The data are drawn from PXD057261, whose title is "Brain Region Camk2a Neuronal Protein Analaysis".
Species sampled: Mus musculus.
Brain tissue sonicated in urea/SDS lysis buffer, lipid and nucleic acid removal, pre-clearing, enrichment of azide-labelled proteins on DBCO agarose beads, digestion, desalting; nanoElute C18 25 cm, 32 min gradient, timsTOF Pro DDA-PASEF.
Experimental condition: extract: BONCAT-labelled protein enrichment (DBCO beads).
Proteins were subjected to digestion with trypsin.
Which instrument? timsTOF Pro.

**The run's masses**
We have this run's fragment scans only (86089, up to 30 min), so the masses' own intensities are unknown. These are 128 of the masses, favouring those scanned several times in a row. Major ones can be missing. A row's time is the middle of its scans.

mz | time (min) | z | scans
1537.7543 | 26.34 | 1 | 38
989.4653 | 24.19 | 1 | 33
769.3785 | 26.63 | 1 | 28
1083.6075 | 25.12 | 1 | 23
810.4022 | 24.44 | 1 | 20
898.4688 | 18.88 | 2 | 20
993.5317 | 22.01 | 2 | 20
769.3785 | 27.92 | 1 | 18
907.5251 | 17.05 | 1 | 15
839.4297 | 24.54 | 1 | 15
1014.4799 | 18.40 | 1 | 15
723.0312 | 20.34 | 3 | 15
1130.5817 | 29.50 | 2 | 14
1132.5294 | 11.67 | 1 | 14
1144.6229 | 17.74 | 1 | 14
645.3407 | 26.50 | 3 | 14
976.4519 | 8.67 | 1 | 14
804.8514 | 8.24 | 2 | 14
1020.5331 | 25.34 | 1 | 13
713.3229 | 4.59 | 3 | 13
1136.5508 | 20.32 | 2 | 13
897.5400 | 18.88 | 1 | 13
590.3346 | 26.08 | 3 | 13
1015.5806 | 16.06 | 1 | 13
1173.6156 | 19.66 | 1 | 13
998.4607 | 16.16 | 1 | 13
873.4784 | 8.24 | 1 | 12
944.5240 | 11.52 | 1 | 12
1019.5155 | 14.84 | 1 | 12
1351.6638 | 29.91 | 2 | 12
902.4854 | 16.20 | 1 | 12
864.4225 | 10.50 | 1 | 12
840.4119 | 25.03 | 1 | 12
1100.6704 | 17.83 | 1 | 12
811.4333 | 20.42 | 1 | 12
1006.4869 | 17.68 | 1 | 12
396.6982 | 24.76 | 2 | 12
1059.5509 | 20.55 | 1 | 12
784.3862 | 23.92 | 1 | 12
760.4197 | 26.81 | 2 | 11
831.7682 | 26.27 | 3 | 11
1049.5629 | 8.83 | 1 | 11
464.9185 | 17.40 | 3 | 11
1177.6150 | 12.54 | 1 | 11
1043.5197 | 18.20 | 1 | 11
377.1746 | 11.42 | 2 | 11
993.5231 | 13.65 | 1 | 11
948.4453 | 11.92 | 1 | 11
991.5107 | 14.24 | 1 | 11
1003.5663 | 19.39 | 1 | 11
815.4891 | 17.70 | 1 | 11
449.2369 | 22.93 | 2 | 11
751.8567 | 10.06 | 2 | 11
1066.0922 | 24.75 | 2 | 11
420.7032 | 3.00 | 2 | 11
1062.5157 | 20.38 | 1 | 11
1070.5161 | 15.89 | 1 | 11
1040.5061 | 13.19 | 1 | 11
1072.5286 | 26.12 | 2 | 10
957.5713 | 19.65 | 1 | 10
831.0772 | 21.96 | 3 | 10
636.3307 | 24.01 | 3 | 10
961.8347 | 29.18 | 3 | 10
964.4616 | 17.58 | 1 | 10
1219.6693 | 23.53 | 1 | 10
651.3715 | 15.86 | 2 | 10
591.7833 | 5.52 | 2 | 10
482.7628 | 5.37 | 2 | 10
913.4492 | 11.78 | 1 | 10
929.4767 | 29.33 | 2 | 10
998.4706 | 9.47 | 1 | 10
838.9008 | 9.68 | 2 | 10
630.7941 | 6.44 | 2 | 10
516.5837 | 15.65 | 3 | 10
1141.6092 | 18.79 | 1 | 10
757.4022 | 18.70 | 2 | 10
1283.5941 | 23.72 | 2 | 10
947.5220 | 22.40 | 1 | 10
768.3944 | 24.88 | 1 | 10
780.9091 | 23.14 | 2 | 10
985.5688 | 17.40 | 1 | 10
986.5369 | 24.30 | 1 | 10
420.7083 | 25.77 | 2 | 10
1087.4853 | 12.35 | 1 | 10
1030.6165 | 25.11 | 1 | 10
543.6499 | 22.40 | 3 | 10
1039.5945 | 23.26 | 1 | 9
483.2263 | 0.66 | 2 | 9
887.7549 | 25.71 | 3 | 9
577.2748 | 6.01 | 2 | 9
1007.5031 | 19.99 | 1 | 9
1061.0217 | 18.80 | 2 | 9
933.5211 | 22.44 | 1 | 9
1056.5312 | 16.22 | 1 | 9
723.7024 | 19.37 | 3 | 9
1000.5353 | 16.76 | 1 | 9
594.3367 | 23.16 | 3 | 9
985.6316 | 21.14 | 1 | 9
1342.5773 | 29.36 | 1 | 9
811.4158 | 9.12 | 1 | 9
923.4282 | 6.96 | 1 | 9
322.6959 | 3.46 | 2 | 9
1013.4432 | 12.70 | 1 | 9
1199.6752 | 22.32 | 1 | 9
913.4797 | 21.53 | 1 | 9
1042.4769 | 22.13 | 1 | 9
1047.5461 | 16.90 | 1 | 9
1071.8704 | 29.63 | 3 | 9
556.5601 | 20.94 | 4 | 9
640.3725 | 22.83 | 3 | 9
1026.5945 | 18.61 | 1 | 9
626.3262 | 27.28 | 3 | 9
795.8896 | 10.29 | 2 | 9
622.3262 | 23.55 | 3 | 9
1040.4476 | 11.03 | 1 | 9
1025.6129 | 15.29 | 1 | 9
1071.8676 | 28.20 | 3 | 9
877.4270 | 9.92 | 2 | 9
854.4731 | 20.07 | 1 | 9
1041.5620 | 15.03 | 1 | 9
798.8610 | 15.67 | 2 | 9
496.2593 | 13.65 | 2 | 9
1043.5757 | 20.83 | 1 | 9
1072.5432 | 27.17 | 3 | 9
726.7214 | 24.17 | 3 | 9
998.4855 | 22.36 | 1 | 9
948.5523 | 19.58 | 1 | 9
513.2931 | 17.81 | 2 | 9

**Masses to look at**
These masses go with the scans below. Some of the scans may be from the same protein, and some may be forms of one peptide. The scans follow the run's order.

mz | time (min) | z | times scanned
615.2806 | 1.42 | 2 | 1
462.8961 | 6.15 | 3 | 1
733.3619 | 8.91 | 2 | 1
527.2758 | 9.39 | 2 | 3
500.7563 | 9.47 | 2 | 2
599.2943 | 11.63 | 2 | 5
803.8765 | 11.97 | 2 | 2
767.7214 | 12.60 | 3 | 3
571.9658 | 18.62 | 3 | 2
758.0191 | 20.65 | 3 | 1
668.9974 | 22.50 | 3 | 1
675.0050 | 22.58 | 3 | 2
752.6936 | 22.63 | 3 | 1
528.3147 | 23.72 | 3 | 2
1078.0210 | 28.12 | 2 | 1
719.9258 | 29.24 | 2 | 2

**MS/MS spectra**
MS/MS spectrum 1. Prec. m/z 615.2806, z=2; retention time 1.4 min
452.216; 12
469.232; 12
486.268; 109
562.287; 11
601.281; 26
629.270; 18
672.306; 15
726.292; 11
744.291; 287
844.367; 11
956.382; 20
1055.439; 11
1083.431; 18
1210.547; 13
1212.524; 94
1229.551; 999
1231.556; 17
Annotated peaks: 486.268: y4, 844.367: y8, 629.270: b6, 744.291: b7, 1083.431: b10, 469.232: y4-17, 726.292: b7-18, 1229.551: precursor
Proposed sequence: NDRGGEDPNQK [0.90]
From: Cullin-2 (Cul2, Q9D4H8)

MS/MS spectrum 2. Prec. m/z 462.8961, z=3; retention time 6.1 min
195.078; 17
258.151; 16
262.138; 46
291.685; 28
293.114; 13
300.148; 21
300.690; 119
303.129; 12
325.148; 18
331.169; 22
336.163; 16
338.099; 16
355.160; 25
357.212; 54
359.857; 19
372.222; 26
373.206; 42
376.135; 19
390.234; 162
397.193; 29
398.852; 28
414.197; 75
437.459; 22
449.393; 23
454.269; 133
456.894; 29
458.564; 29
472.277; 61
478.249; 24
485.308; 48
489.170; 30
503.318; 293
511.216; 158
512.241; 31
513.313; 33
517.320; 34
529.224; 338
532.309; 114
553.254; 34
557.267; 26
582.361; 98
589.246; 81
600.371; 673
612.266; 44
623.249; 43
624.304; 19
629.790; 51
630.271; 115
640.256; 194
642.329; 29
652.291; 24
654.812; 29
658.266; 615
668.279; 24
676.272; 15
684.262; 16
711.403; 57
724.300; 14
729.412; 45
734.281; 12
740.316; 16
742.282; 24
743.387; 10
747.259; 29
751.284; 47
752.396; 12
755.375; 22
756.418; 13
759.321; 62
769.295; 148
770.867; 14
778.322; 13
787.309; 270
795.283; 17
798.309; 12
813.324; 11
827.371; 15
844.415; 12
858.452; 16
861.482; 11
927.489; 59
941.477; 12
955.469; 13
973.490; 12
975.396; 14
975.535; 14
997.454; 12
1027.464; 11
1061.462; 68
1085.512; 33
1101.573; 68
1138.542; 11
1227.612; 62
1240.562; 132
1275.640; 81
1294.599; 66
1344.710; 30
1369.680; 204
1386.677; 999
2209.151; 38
Annotated peaks: 262.138: y2, 390.234: y3, 503.318: y4, 600.371: y5, 300.690: y5^2+, 729.412: y6, 858.452: y7, 973.490: y8, 1101.573: y9, 1275.640: y11, 414.197: b4, 529.224: b5, 658.266: b6, 787.309: b7, 997.454: b9, 1240.562: b11, 372.222: y3-18, 373.206: y3-17, 485.308: y4-18, 582.361: y5-18, 291.685: y5-18^2+, 711.403: y6-18, 955.469: y8-18, 511.216: b5-18, 640.256: b6-18, 769.295: b7-18, 630.271: a6, 456.894: precursor-18^3+, 1386.677: precursor, 357.212: internal LKD
Proposed sequence: [-18.0106]-ESSKDEEPLKDK [0.90]
From: Microtubule-associated protein 2 (Map2, P20357)

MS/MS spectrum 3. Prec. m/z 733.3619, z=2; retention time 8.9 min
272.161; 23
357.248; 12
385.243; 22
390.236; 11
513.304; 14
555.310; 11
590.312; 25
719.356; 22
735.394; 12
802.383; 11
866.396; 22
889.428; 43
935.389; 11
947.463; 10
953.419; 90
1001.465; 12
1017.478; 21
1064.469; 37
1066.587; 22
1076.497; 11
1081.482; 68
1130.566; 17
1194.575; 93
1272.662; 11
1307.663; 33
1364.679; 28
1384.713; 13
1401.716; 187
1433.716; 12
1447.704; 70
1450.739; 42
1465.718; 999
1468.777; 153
Annotated peaks: 390.236: y3, 590.312: y5, 719.356: y6, 866.396: y7, 953.419: y8, 1081.482: y9, 1194.575: y10, 1307.663: y11, 1364.679: y12, 272.161: b3, 385.243: b4, 513.304: b5, 947.463: b9, 1076.497: b10, 889.428: y8-64, 1064.469: y9-17, 1130.566: y10-64, 357.248: a4, 1465.718: precursor
Proposed sequence: TGLLQSM[+15.9949]EAEKDK [0.99]
From: Calcium-binding and coiled-coil domain-containing protein 1 (Calcoco1, Q8CGU1)

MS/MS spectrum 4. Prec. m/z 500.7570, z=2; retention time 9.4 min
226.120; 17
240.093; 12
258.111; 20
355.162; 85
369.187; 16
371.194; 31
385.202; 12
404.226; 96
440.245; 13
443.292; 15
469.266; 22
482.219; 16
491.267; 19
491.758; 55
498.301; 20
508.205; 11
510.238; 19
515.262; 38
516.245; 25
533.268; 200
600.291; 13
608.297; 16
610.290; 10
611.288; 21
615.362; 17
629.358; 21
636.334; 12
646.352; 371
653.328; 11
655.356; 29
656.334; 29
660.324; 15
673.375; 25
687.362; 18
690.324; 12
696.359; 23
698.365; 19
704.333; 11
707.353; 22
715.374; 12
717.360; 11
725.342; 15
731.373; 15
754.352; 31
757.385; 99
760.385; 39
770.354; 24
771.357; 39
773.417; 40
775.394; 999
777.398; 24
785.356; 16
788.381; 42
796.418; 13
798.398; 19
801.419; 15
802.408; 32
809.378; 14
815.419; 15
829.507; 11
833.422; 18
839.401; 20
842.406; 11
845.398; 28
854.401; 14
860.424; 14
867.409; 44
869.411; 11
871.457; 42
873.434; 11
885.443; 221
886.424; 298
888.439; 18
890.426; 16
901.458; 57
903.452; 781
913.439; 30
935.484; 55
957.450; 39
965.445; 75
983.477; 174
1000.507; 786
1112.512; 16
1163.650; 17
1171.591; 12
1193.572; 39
Annotated peaks: 404.226: y3, 533.268: y4, 646.352: y5, 775.394: y6, 903.452: y7, 226.120: b2, 355.162: b3, 725.342: b6, 515.262: y4-18, 516.245: y4-17, 757.385: y6-18, 885.443: y7-18, 886.424: y7-17, 1000.507: precursor, 258.111: internal QE, 371.194: internal QEL
Proposed sequence: PQELEQTR [0.99]
From: Cullin-2 (Cul2, Q9D4H8)

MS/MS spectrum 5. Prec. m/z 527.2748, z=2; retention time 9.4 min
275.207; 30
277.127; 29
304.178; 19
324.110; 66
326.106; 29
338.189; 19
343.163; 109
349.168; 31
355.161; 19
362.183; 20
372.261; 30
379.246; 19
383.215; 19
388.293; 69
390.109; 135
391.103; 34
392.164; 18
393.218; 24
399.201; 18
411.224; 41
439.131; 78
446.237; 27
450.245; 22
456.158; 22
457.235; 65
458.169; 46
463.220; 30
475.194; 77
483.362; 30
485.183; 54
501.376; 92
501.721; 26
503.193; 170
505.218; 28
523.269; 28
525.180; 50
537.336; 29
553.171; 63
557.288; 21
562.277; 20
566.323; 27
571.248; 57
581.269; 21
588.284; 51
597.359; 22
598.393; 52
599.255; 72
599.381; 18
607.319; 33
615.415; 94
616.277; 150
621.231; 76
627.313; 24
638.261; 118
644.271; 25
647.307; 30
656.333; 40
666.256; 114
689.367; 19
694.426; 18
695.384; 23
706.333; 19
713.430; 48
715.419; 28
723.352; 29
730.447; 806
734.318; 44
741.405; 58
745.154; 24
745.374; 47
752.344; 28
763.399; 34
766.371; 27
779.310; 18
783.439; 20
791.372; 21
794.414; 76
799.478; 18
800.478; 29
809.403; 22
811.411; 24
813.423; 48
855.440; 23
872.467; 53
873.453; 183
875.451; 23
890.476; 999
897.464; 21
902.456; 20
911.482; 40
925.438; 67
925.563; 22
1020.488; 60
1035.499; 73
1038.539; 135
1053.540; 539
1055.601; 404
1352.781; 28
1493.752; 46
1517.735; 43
Annotated peaks: 275.207: y2, 388.293: y3, 501.376: y4, 615.415: y5, 730.447: y6, 890.476: y7, 439.131: b3, 553.171: b4, 666.256: b5, 483.362: y4-18, 598.393: y5-17, 872.467: y7-18, 873.453: y7-17, 525.180: a4, 638.261: a5, 1053.540: precursor, 343.163: internal DNL, 390.109: internal C[+57.0215]DN, 503.193: internal C[+57.0215]DNL
Proposed sequence: YC[+57.0215]DNLLKK [0.99]
From: Cullin-2 (Cul2, Q9D4H8)

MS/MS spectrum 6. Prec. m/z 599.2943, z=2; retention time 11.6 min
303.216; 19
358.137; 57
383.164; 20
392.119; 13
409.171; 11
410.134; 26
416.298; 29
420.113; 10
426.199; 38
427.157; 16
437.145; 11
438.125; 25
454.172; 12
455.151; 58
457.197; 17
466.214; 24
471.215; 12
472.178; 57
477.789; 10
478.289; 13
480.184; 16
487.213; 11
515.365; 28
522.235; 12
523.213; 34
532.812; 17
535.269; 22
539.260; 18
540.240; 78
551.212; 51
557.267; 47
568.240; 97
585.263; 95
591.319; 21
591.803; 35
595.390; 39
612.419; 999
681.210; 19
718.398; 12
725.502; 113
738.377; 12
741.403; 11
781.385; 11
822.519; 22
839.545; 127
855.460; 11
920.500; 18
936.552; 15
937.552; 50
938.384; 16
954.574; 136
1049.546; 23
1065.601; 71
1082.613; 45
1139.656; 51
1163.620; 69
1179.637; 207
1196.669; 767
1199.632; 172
Annotated peaks: -
Proposed sequence: none found

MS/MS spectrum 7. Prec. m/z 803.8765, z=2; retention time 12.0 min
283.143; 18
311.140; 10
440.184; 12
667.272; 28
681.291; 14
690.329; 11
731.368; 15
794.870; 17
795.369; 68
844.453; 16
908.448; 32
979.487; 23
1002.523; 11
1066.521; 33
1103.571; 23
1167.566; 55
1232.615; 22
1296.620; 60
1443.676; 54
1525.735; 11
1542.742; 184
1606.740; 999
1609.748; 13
Annotated peaks: 667.272: y5, 795.369: y6, 908.448: y7, 979.487: y8, 1066.521: y9, 1167.566: y10, 1296.620: y11, 1443.676: y12, 311.140: b2, 440.184: b3, 731.368: y6-64, 844.453: y7-64, 1002.523: y9-64, 1103.571: y10-64, 1232.615: y11-64, 681.291: b6-18, 283.143: a2, 794.870: precursor-18^2+, 1606.740: precursor
Proposed sequence: YFETSALKEDM[+15.9949]TR [0.99]
From: Microtubule-associated protein 2 (Map2, P20357)

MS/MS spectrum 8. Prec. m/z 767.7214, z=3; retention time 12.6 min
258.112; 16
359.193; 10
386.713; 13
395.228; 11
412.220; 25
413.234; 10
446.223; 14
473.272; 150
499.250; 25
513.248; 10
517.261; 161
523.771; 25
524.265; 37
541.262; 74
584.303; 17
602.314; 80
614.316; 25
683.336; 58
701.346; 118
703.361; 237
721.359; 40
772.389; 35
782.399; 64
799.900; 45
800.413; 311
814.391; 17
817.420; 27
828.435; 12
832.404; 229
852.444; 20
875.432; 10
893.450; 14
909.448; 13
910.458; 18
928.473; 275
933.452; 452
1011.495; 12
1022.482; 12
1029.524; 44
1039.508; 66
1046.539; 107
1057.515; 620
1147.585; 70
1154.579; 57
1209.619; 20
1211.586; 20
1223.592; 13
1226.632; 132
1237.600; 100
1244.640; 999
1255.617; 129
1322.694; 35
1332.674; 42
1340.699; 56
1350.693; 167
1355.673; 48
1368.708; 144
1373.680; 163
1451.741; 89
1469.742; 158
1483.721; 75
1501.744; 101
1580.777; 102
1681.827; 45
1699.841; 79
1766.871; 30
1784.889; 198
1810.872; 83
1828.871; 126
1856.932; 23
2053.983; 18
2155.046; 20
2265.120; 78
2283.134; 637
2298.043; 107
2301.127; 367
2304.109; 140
Annotated peaks: 473.272: y4, 602.314: y5, 703.361: y6, 832.404: y7, 933.452: y8, 1046.539: y9, 523.771: y9^2+, 1147.585: y10, 1244.640: y11, 1373.680: y12, 1501.744: y13, 1784.889: y16, 359.193: b3, 446.223: b4, 517.261: b5, 614.316: b6, 701.346: b7, 800.413: b8, 928.473: b9, 1057.515: b10, 1154.579: b11, 1255.617: b12, 1368.708: b13, 1469.742: b14, 799.900: b15^2+, 1699.841: b16, 1828.871: b17, 2053.983: b19, 2155.046: b20, 584.303: y5-18, 814.391: y7-18, 1226.632: y11-18, 1355.673: y12-18, 1483.721: y13-18, 1766.871: y16-18, 499.250: b5-18, 683.336: b7-18, 782.399: b8-18, 910.458: b9-18, 1039.508: b10-18, 1237.600: b12-18, 1350.693: b13-18, 1451.741: b14-18, 1580.777: b15-18, 1681.827: b16-18, 1810.872: b17-18, 1029.524: a10, 1340.699: a13, 412.220: internal PSVQ, 541.262: internal PSVQE
Proposed sequence: KETSAPSVQEPTLTETEPQTK [0.99]
From: Microtubule-associated protein 2 (Map2, P20357)

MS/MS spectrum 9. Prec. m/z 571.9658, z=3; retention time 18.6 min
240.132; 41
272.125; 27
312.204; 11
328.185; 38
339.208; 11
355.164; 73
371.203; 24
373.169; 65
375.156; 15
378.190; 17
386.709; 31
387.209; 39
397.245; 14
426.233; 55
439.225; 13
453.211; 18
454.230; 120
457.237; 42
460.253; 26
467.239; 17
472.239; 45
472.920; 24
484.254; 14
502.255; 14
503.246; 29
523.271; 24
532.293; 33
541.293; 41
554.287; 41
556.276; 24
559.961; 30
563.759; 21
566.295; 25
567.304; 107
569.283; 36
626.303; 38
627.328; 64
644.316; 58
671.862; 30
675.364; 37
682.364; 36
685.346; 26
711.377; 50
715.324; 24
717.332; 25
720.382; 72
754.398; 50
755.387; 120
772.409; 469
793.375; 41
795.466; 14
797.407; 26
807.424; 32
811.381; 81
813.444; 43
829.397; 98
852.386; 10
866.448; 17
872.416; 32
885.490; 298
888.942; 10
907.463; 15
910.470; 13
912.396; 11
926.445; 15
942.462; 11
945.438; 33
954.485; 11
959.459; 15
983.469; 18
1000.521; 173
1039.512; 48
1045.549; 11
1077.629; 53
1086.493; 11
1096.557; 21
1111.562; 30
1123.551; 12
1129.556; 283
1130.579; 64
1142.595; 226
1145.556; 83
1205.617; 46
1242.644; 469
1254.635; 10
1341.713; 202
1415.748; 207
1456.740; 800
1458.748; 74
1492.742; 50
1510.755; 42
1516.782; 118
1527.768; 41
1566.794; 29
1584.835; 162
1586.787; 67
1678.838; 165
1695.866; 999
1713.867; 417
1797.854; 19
Annotated peaks: 675.364: y5, 772.409: y6, 386.709: y6^2+, 885.490: y7, 1000.521: y8, 1129.556: y9, 1242.644: y10, 1341.713: y11, 1456.740: y12, 1584.835: y13, 373.169: b3, 472.239: b4, 829.397: b7, 942.462: b8, 1039.512: b9, 1510.755: b12, 754.398: y6-18, 755.387: y6-17, 378.190: y6-17^2+, 1111.562: y9-18, 556.276: y9-18^2+, 240.132: b2-18, 355.164: b3-18, 454.230: b4-18, 567.304: b5-18, 811.381: b7-18, 682.364: b11-18^2+, 1492.742: b12-18, 566.295: precursor-17^3+, 1713.867: precursor, 328.185: internal DVL, 569.283: internal PRWE, 626.303: internal PRWEG
Proposed sequence: EKDVLEDIPRWEGK [0.99]
From: Microtubule-associated protein 2 (Map2, P20357)

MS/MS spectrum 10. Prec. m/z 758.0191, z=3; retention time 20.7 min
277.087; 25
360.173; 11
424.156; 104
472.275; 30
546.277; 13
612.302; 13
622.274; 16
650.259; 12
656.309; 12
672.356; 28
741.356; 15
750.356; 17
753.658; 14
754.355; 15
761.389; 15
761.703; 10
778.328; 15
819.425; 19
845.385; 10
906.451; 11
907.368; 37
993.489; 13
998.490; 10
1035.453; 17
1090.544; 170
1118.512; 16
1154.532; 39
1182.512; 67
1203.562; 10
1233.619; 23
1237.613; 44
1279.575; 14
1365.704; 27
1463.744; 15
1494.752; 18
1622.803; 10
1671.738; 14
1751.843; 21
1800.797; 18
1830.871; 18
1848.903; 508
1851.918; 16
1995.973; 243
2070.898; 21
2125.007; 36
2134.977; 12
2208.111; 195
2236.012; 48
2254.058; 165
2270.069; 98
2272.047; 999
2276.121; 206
Annotated peaks: 472.275: y4, 672.356: y6, 819.425: y7, 906.451: y8, 993.489: y9, 1090.544: y10, 1237.613: y11, 1365.704: y12, 1494.752: y13, 1622.803: y14, 1751.843: y15, 1848.903: y16, 1995.973: y17, 998.490: y17^2+, 2125.007: y18, 277.087: b2, 424.156: b3, 650.259: b5, 907.368: b7, 1035.453: b8, 1182.512: b9, 1279.575: b10, 1671.738: b14, 1800.797: b15, 1830.871: y16-18, 1118.512: b9-64, 2272.047: precursor, 612.302: internal PEQEK
Proposed sequence: M[+15.9949]EFPEQEKFPSSFAEPLDK [0.99]
From: Microtubule-associated protein 2 (Map2, P20357)

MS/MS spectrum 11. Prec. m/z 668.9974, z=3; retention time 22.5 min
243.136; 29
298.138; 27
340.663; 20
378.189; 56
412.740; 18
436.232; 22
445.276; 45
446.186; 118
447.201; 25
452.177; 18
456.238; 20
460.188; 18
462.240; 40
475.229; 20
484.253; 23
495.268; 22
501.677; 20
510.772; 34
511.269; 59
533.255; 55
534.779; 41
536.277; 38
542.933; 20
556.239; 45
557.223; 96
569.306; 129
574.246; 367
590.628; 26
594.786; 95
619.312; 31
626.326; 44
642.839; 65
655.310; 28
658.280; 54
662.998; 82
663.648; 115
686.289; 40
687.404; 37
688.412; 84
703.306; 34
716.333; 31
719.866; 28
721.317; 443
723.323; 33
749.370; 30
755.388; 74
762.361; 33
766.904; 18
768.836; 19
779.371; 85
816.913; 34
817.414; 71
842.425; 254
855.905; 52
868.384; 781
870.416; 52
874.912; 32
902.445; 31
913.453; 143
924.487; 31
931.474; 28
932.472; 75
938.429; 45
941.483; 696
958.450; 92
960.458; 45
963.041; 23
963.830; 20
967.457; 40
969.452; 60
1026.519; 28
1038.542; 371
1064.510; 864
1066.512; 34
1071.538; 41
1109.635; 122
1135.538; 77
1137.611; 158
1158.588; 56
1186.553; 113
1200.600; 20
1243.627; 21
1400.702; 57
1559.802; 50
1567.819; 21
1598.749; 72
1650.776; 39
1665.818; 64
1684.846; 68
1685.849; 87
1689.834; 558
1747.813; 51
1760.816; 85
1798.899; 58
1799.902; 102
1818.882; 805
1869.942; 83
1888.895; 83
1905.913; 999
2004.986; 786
Annotated peaks: 446.186: y4, 574.246: y5, 721.317: y6, 868.384: y7, 967.457: y8, 1064.510: y9, 1135.538: y10, 816.913: y14^2+, 1689.834: y15, 1818.882: y16, 1905.913: y17, 626.326: b6, 941.483: b9, 1038.542: b10, 1137.611: b11, 569.306: b11^2+, 642.839: b12^2+, 1559.802: b14, 556.239: y5-18, 557.223: y5-17, 703.306: y6-18, 475.229: y8-18^2+, 1888.895: y17-17, 298.138: b3-18, 462.240: b9-18^2+, 510.772: b10-18^2+, 662.998: precursor-18^3+, 2004.986: precursor
Proposed sequence: VSEGPRPFAPVFFQSD[-18.0106]DK [0.35]; else VSEGPRPFAPVFFQSDD[-18.0106]K [0.35]; else VSEGPRPFAPVFFQS[-18.0106]DDK [0.20]
The fragments leave the site open.
From: Microtubule-associated protein 2 (Map2, P20357)

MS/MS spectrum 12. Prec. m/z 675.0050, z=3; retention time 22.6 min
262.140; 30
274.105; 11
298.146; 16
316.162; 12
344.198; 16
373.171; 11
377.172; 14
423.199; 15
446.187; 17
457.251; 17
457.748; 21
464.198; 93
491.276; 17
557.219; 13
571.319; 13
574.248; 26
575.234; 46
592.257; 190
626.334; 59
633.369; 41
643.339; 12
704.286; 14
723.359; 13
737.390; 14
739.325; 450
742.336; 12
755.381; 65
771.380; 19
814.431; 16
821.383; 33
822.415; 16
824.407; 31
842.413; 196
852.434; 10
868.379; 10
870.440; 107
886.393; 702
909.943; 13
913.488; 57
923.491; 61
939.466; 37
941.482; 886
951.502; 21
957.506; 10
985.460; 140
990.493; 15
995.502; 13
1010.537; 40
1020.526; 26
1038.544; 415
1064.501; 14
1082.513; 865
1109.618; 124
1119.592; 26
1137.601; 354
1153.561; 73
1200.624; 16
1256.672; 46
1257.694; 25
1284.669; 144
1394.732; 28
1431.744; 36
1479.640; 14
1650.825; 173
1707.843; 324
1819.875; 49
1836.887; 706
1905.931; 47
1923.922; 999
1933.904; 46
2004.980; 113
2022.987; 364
Annotated peaks: 262.140: y2, 464.198: y4, 592.257: y5, 739.325: y6, 886.393: y7, 985.460: y8, 1082.513: y9, 1153.561: y10, 1650.825: y14, 1707.843: y15, 1836.887: y16, 1923.922: y17, 373.171: b4, 870.440: b8, 941.482: b9, 1038.544: b10, 1137.601: b11, 1284.669: b12, 1431.744: b13, 446.187: y4-18, 574.248: y5-18, 575.234: y5-17, 868.379: y7-18, 1064.501: y9-18, 1819.875: y16-17, 909.943: y16-18^2+, 852.434: b8-18, 1020.526: b10-18, 1119.592: b11-18, 913.488: a9, 1010.537: a10, 1256.672: a12, 2022.987: precursor, 274.105: internal SEG, 344.198: internal PVF, 423.199: internal FFQ
Proposed sequence: VSEGPRPFAPVFFQSDDK [0.99]
From: Microtubule-associated protein 2 (Map2, P20357)

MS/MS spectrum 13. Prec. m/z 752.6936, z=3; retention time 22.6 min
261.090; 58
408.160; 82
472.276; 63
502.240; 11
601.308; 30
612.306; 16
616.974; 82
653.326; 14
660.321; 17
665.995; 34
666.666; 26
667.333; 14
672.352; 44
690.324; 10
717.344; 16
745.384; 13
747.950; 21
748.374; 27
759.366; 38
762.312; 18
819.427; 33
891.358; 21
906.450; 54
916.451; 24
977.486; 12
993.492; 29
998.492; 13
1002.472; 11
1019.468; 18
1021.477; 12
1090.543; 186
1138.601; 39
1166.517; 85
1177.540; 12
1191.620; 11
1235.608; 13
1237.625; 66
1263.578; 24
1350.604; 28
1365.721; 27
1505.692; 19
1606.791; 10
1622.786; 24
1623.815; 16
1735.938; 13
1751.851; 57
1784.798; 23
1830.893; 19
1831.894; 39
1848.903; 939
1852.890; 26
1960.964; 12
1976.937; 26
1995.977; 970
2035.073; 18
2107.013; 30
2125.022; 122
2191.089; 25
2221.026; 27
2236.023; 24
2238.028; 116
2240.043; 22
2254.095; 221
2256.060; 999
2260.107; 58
Compared with scan 10, the neutral mass is about 15.98 Da lighter. The peaks in common include scan 10's y11, y12, y14, y15, y16, y17, y17^2+ and y18. Moved by the same mass: that scan's b8 to 1019.468, b9 to 1166.517, b10 to 1263.578, b15 to 1784.798.
Annotated peaks: 472.276: y4, 601.308: y5, 672.352: y6, 819.427: y7, 906.450: y8, 993.492: y9, 1090.543: y10, 1237.625: y11, 1365.721: y12, 1622.786: y14, 1751.851: y15, 1848.903: y16, 616.974: y16^3+, 1995.977: y17, 998.492: y17^2+, 665.995: y17^3+, 2125.022: y18, 261.090: b2, 408.160: b3, 762.312: b6, 891.358: b7, 1019.468: b8, 1166.517: b9, 1263.578: b10, 1350.604: b11, 1784.798: b15, 1830.893: y16-18, 1831.894: y16-17, 916.451: y16-17^2+, 2107.013: y18-18, 1976.937: b17-18, 2256.060: precursor, 759.366: internal PEQEKF
Proposed sequence: MEFPEQEKFPSSFAEPLDK [0.99]
From: Microtubule-associated protein 2 (Map2, P20357)

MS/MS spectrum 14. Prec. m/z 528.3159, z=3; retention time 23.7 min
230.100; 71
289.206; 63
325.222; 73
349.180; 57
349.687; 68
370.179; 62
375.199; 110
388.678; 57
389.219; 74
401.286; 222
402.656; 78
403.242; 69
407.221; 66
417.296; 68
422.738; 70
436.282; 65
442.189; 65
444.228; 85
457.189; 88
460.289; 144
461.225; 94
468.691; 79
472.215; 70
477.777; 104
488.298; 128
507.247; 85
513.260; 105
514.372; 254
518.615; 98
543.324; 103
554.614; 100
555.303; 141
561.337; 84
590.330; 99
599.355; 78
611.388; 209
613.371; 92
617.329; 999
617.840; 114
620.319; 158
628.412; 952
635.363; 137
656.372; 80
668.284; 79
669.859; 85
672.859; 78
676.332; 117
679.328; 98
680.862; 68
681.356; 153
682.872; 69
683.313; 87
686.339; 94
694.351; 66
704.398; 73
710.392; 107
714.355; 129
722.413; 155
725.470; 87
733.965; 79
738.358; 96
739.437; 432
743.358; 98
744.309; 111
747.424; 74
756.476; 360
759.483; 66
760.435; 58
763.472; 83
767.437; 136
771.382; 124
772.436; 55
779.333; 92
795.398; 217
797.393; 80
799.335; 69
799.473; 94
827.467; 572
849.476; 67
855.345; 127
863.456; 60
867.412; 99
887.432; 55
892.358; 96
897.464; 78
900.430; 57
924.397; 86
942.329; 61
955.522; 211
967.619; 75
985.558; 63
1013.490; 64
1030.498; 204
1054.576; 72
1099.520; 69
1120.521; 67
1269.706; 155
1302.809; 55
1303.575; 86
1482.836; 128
Annotated peaks: 401.286: y3, 514.372: y4, 628.412: y5, 756.476: y6, 389.219: b3, 488.298: b4, 617.329: b5, 827.467: b7, 955.522: b8, 611.388: y5-17, 739.437: y6-17, 325.222: b3-64, 349.180: b6-17^2+, 763.472: b7-64, 799.473: a7
Proposed sequence: KLM[+15.9949]VEPLQNILIR [0.99]
From: Cullin-2 (Cul2, Q9D4H8)

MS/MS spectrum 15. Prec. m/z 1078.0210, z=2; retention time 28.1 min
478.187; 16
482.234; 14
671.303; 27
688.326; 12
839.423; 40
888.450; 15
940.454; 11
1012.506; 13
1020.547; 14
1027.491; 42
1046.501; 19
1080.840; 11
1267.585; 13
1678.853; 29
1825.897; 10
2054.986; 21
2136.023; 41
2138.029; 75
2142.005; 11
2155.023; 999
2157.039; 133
Annotated peaks: 482.234: y4, 1267.585: y12, 839.423: y16^2+, 478.187: b4, 688.326: b6, 888.450: b8, 671.303: b6-17, 2155.023: precursor
Proposed sequence: QDSFPISLEQAVTDAAM[+15.9949]TSK [0.60]
From: Microtubule-associated protein 2 (Map2, P20357), if the peptide is right

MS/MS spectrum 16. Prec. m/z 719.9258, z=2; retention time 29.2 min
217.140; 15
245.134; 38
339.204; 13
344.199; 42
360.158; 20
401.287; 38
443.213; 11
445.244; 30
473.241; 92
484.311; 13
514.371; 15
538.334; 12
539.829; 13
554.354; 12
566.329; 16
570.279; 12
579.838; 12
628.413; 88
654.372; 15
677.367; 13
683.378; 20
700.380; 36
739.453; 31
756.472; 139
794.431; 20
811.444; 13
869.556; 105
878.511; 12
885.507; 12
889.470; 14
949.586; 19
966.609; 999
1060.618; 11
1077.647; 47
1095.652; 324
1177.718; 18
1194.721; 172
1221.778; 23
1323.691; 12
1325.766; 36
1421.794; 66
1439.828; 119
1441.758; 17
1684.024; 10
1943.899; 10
Compared with scan 14, the neutral mass is about 144.09 Da lighter. Shared peaks include that scan's y3, y4, y5 and y6. Shifted by that mass: that scan's b3 to 245.134 (b2 here), b5 to 473.241 (b4 here), b7 to 683.378 (b6 here), b8 to 811.444 (b7 here).
Annotated peaks: 401.287: y3, 514.371: y4, 628.413: y5, 756.472: y6, 869.556: y7, 966.609: y8, 1095.652: y9, 1194.721: y10, 1325.766: y11, 245.134: b2, 344.199: b3, 473.241: b4, 683.378: b6, 811.444: b7, 739.453: y6-17, 949.586: y8-17, 1077.647: y9-18, 654.372: y11-18^2+, 217.140: a2, 339.204: internal PLQ, 360.158: internal MVE, 566.329: internal PLQNI
Proposed sequence: LMVEPLQNILIR [0.99]
From: Cullin-2 (Cul2, Q9D4H8)

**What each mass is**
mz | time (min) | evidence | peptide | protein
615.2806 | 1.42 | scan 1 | NDRGGEDPNQK | Cul2
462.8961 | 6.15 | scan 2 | [-18.0106]-ESSKDEEPLKDK | Map2
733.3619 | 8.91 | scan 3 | TGLLQSM[+15.9949]EAEKDK | Calcoco1
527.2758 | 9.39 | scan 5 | YC[+57.0215]DNLLKK | Cul2
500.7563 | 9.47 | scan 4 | PQELEQTR | Cul2
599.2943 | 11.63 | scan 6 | unlabelled | -
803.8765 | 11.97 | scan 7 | YFETSALKEDM[+15.9949]TR | Map2
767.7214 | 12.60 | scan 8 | KETSAPSVQEPTLTETEPQTK | Map2
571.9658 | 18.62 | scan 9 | EKDVLEDIPRWEGK | Map2
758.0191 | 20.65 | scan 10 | M[+15.9949]EFPEQEKFPSSFAEPLDK | Map2
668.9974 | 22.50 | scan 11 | VSEGPRPFAPVFFQSD[-18.0106]DK (site uncertain) | Map2
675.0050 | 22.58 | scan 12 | VSEGPRPFAPVFFQSDDK | Map2
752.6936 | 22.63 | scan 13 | MEFPEQEKFPSSFAEPLDK | Map2
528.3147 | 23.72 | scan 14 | KLM[+15.9949]VEPLQNILIR | Cul2
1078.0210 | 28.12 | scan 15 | QDSFPISLEQAVTDAAM[+15.9949]TSK (uncertain) | Map2, if the peptide is right
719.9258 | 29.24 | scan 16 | LMVEPLQNILIR | Cul2

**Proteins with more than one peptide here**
- Scans 1, 4, 5, 14 and 16: 5 peptides of Cullin-2 (Cul2, Q9D4H8). These scans cover residues 149-161, 169-179, 394-401 and 662-669 of its 745 residues.
- Scans 2, 7, 8, 9, 10, 11, 12 and 13: 6 peptides of Microtubule-associated protein 2 (Map2, P20357). These scans cover residues 159-177, 292-305, 332-349, 363-374, 419-439 and 570-582 of its 1828 residues. Scan 15 may belong here too.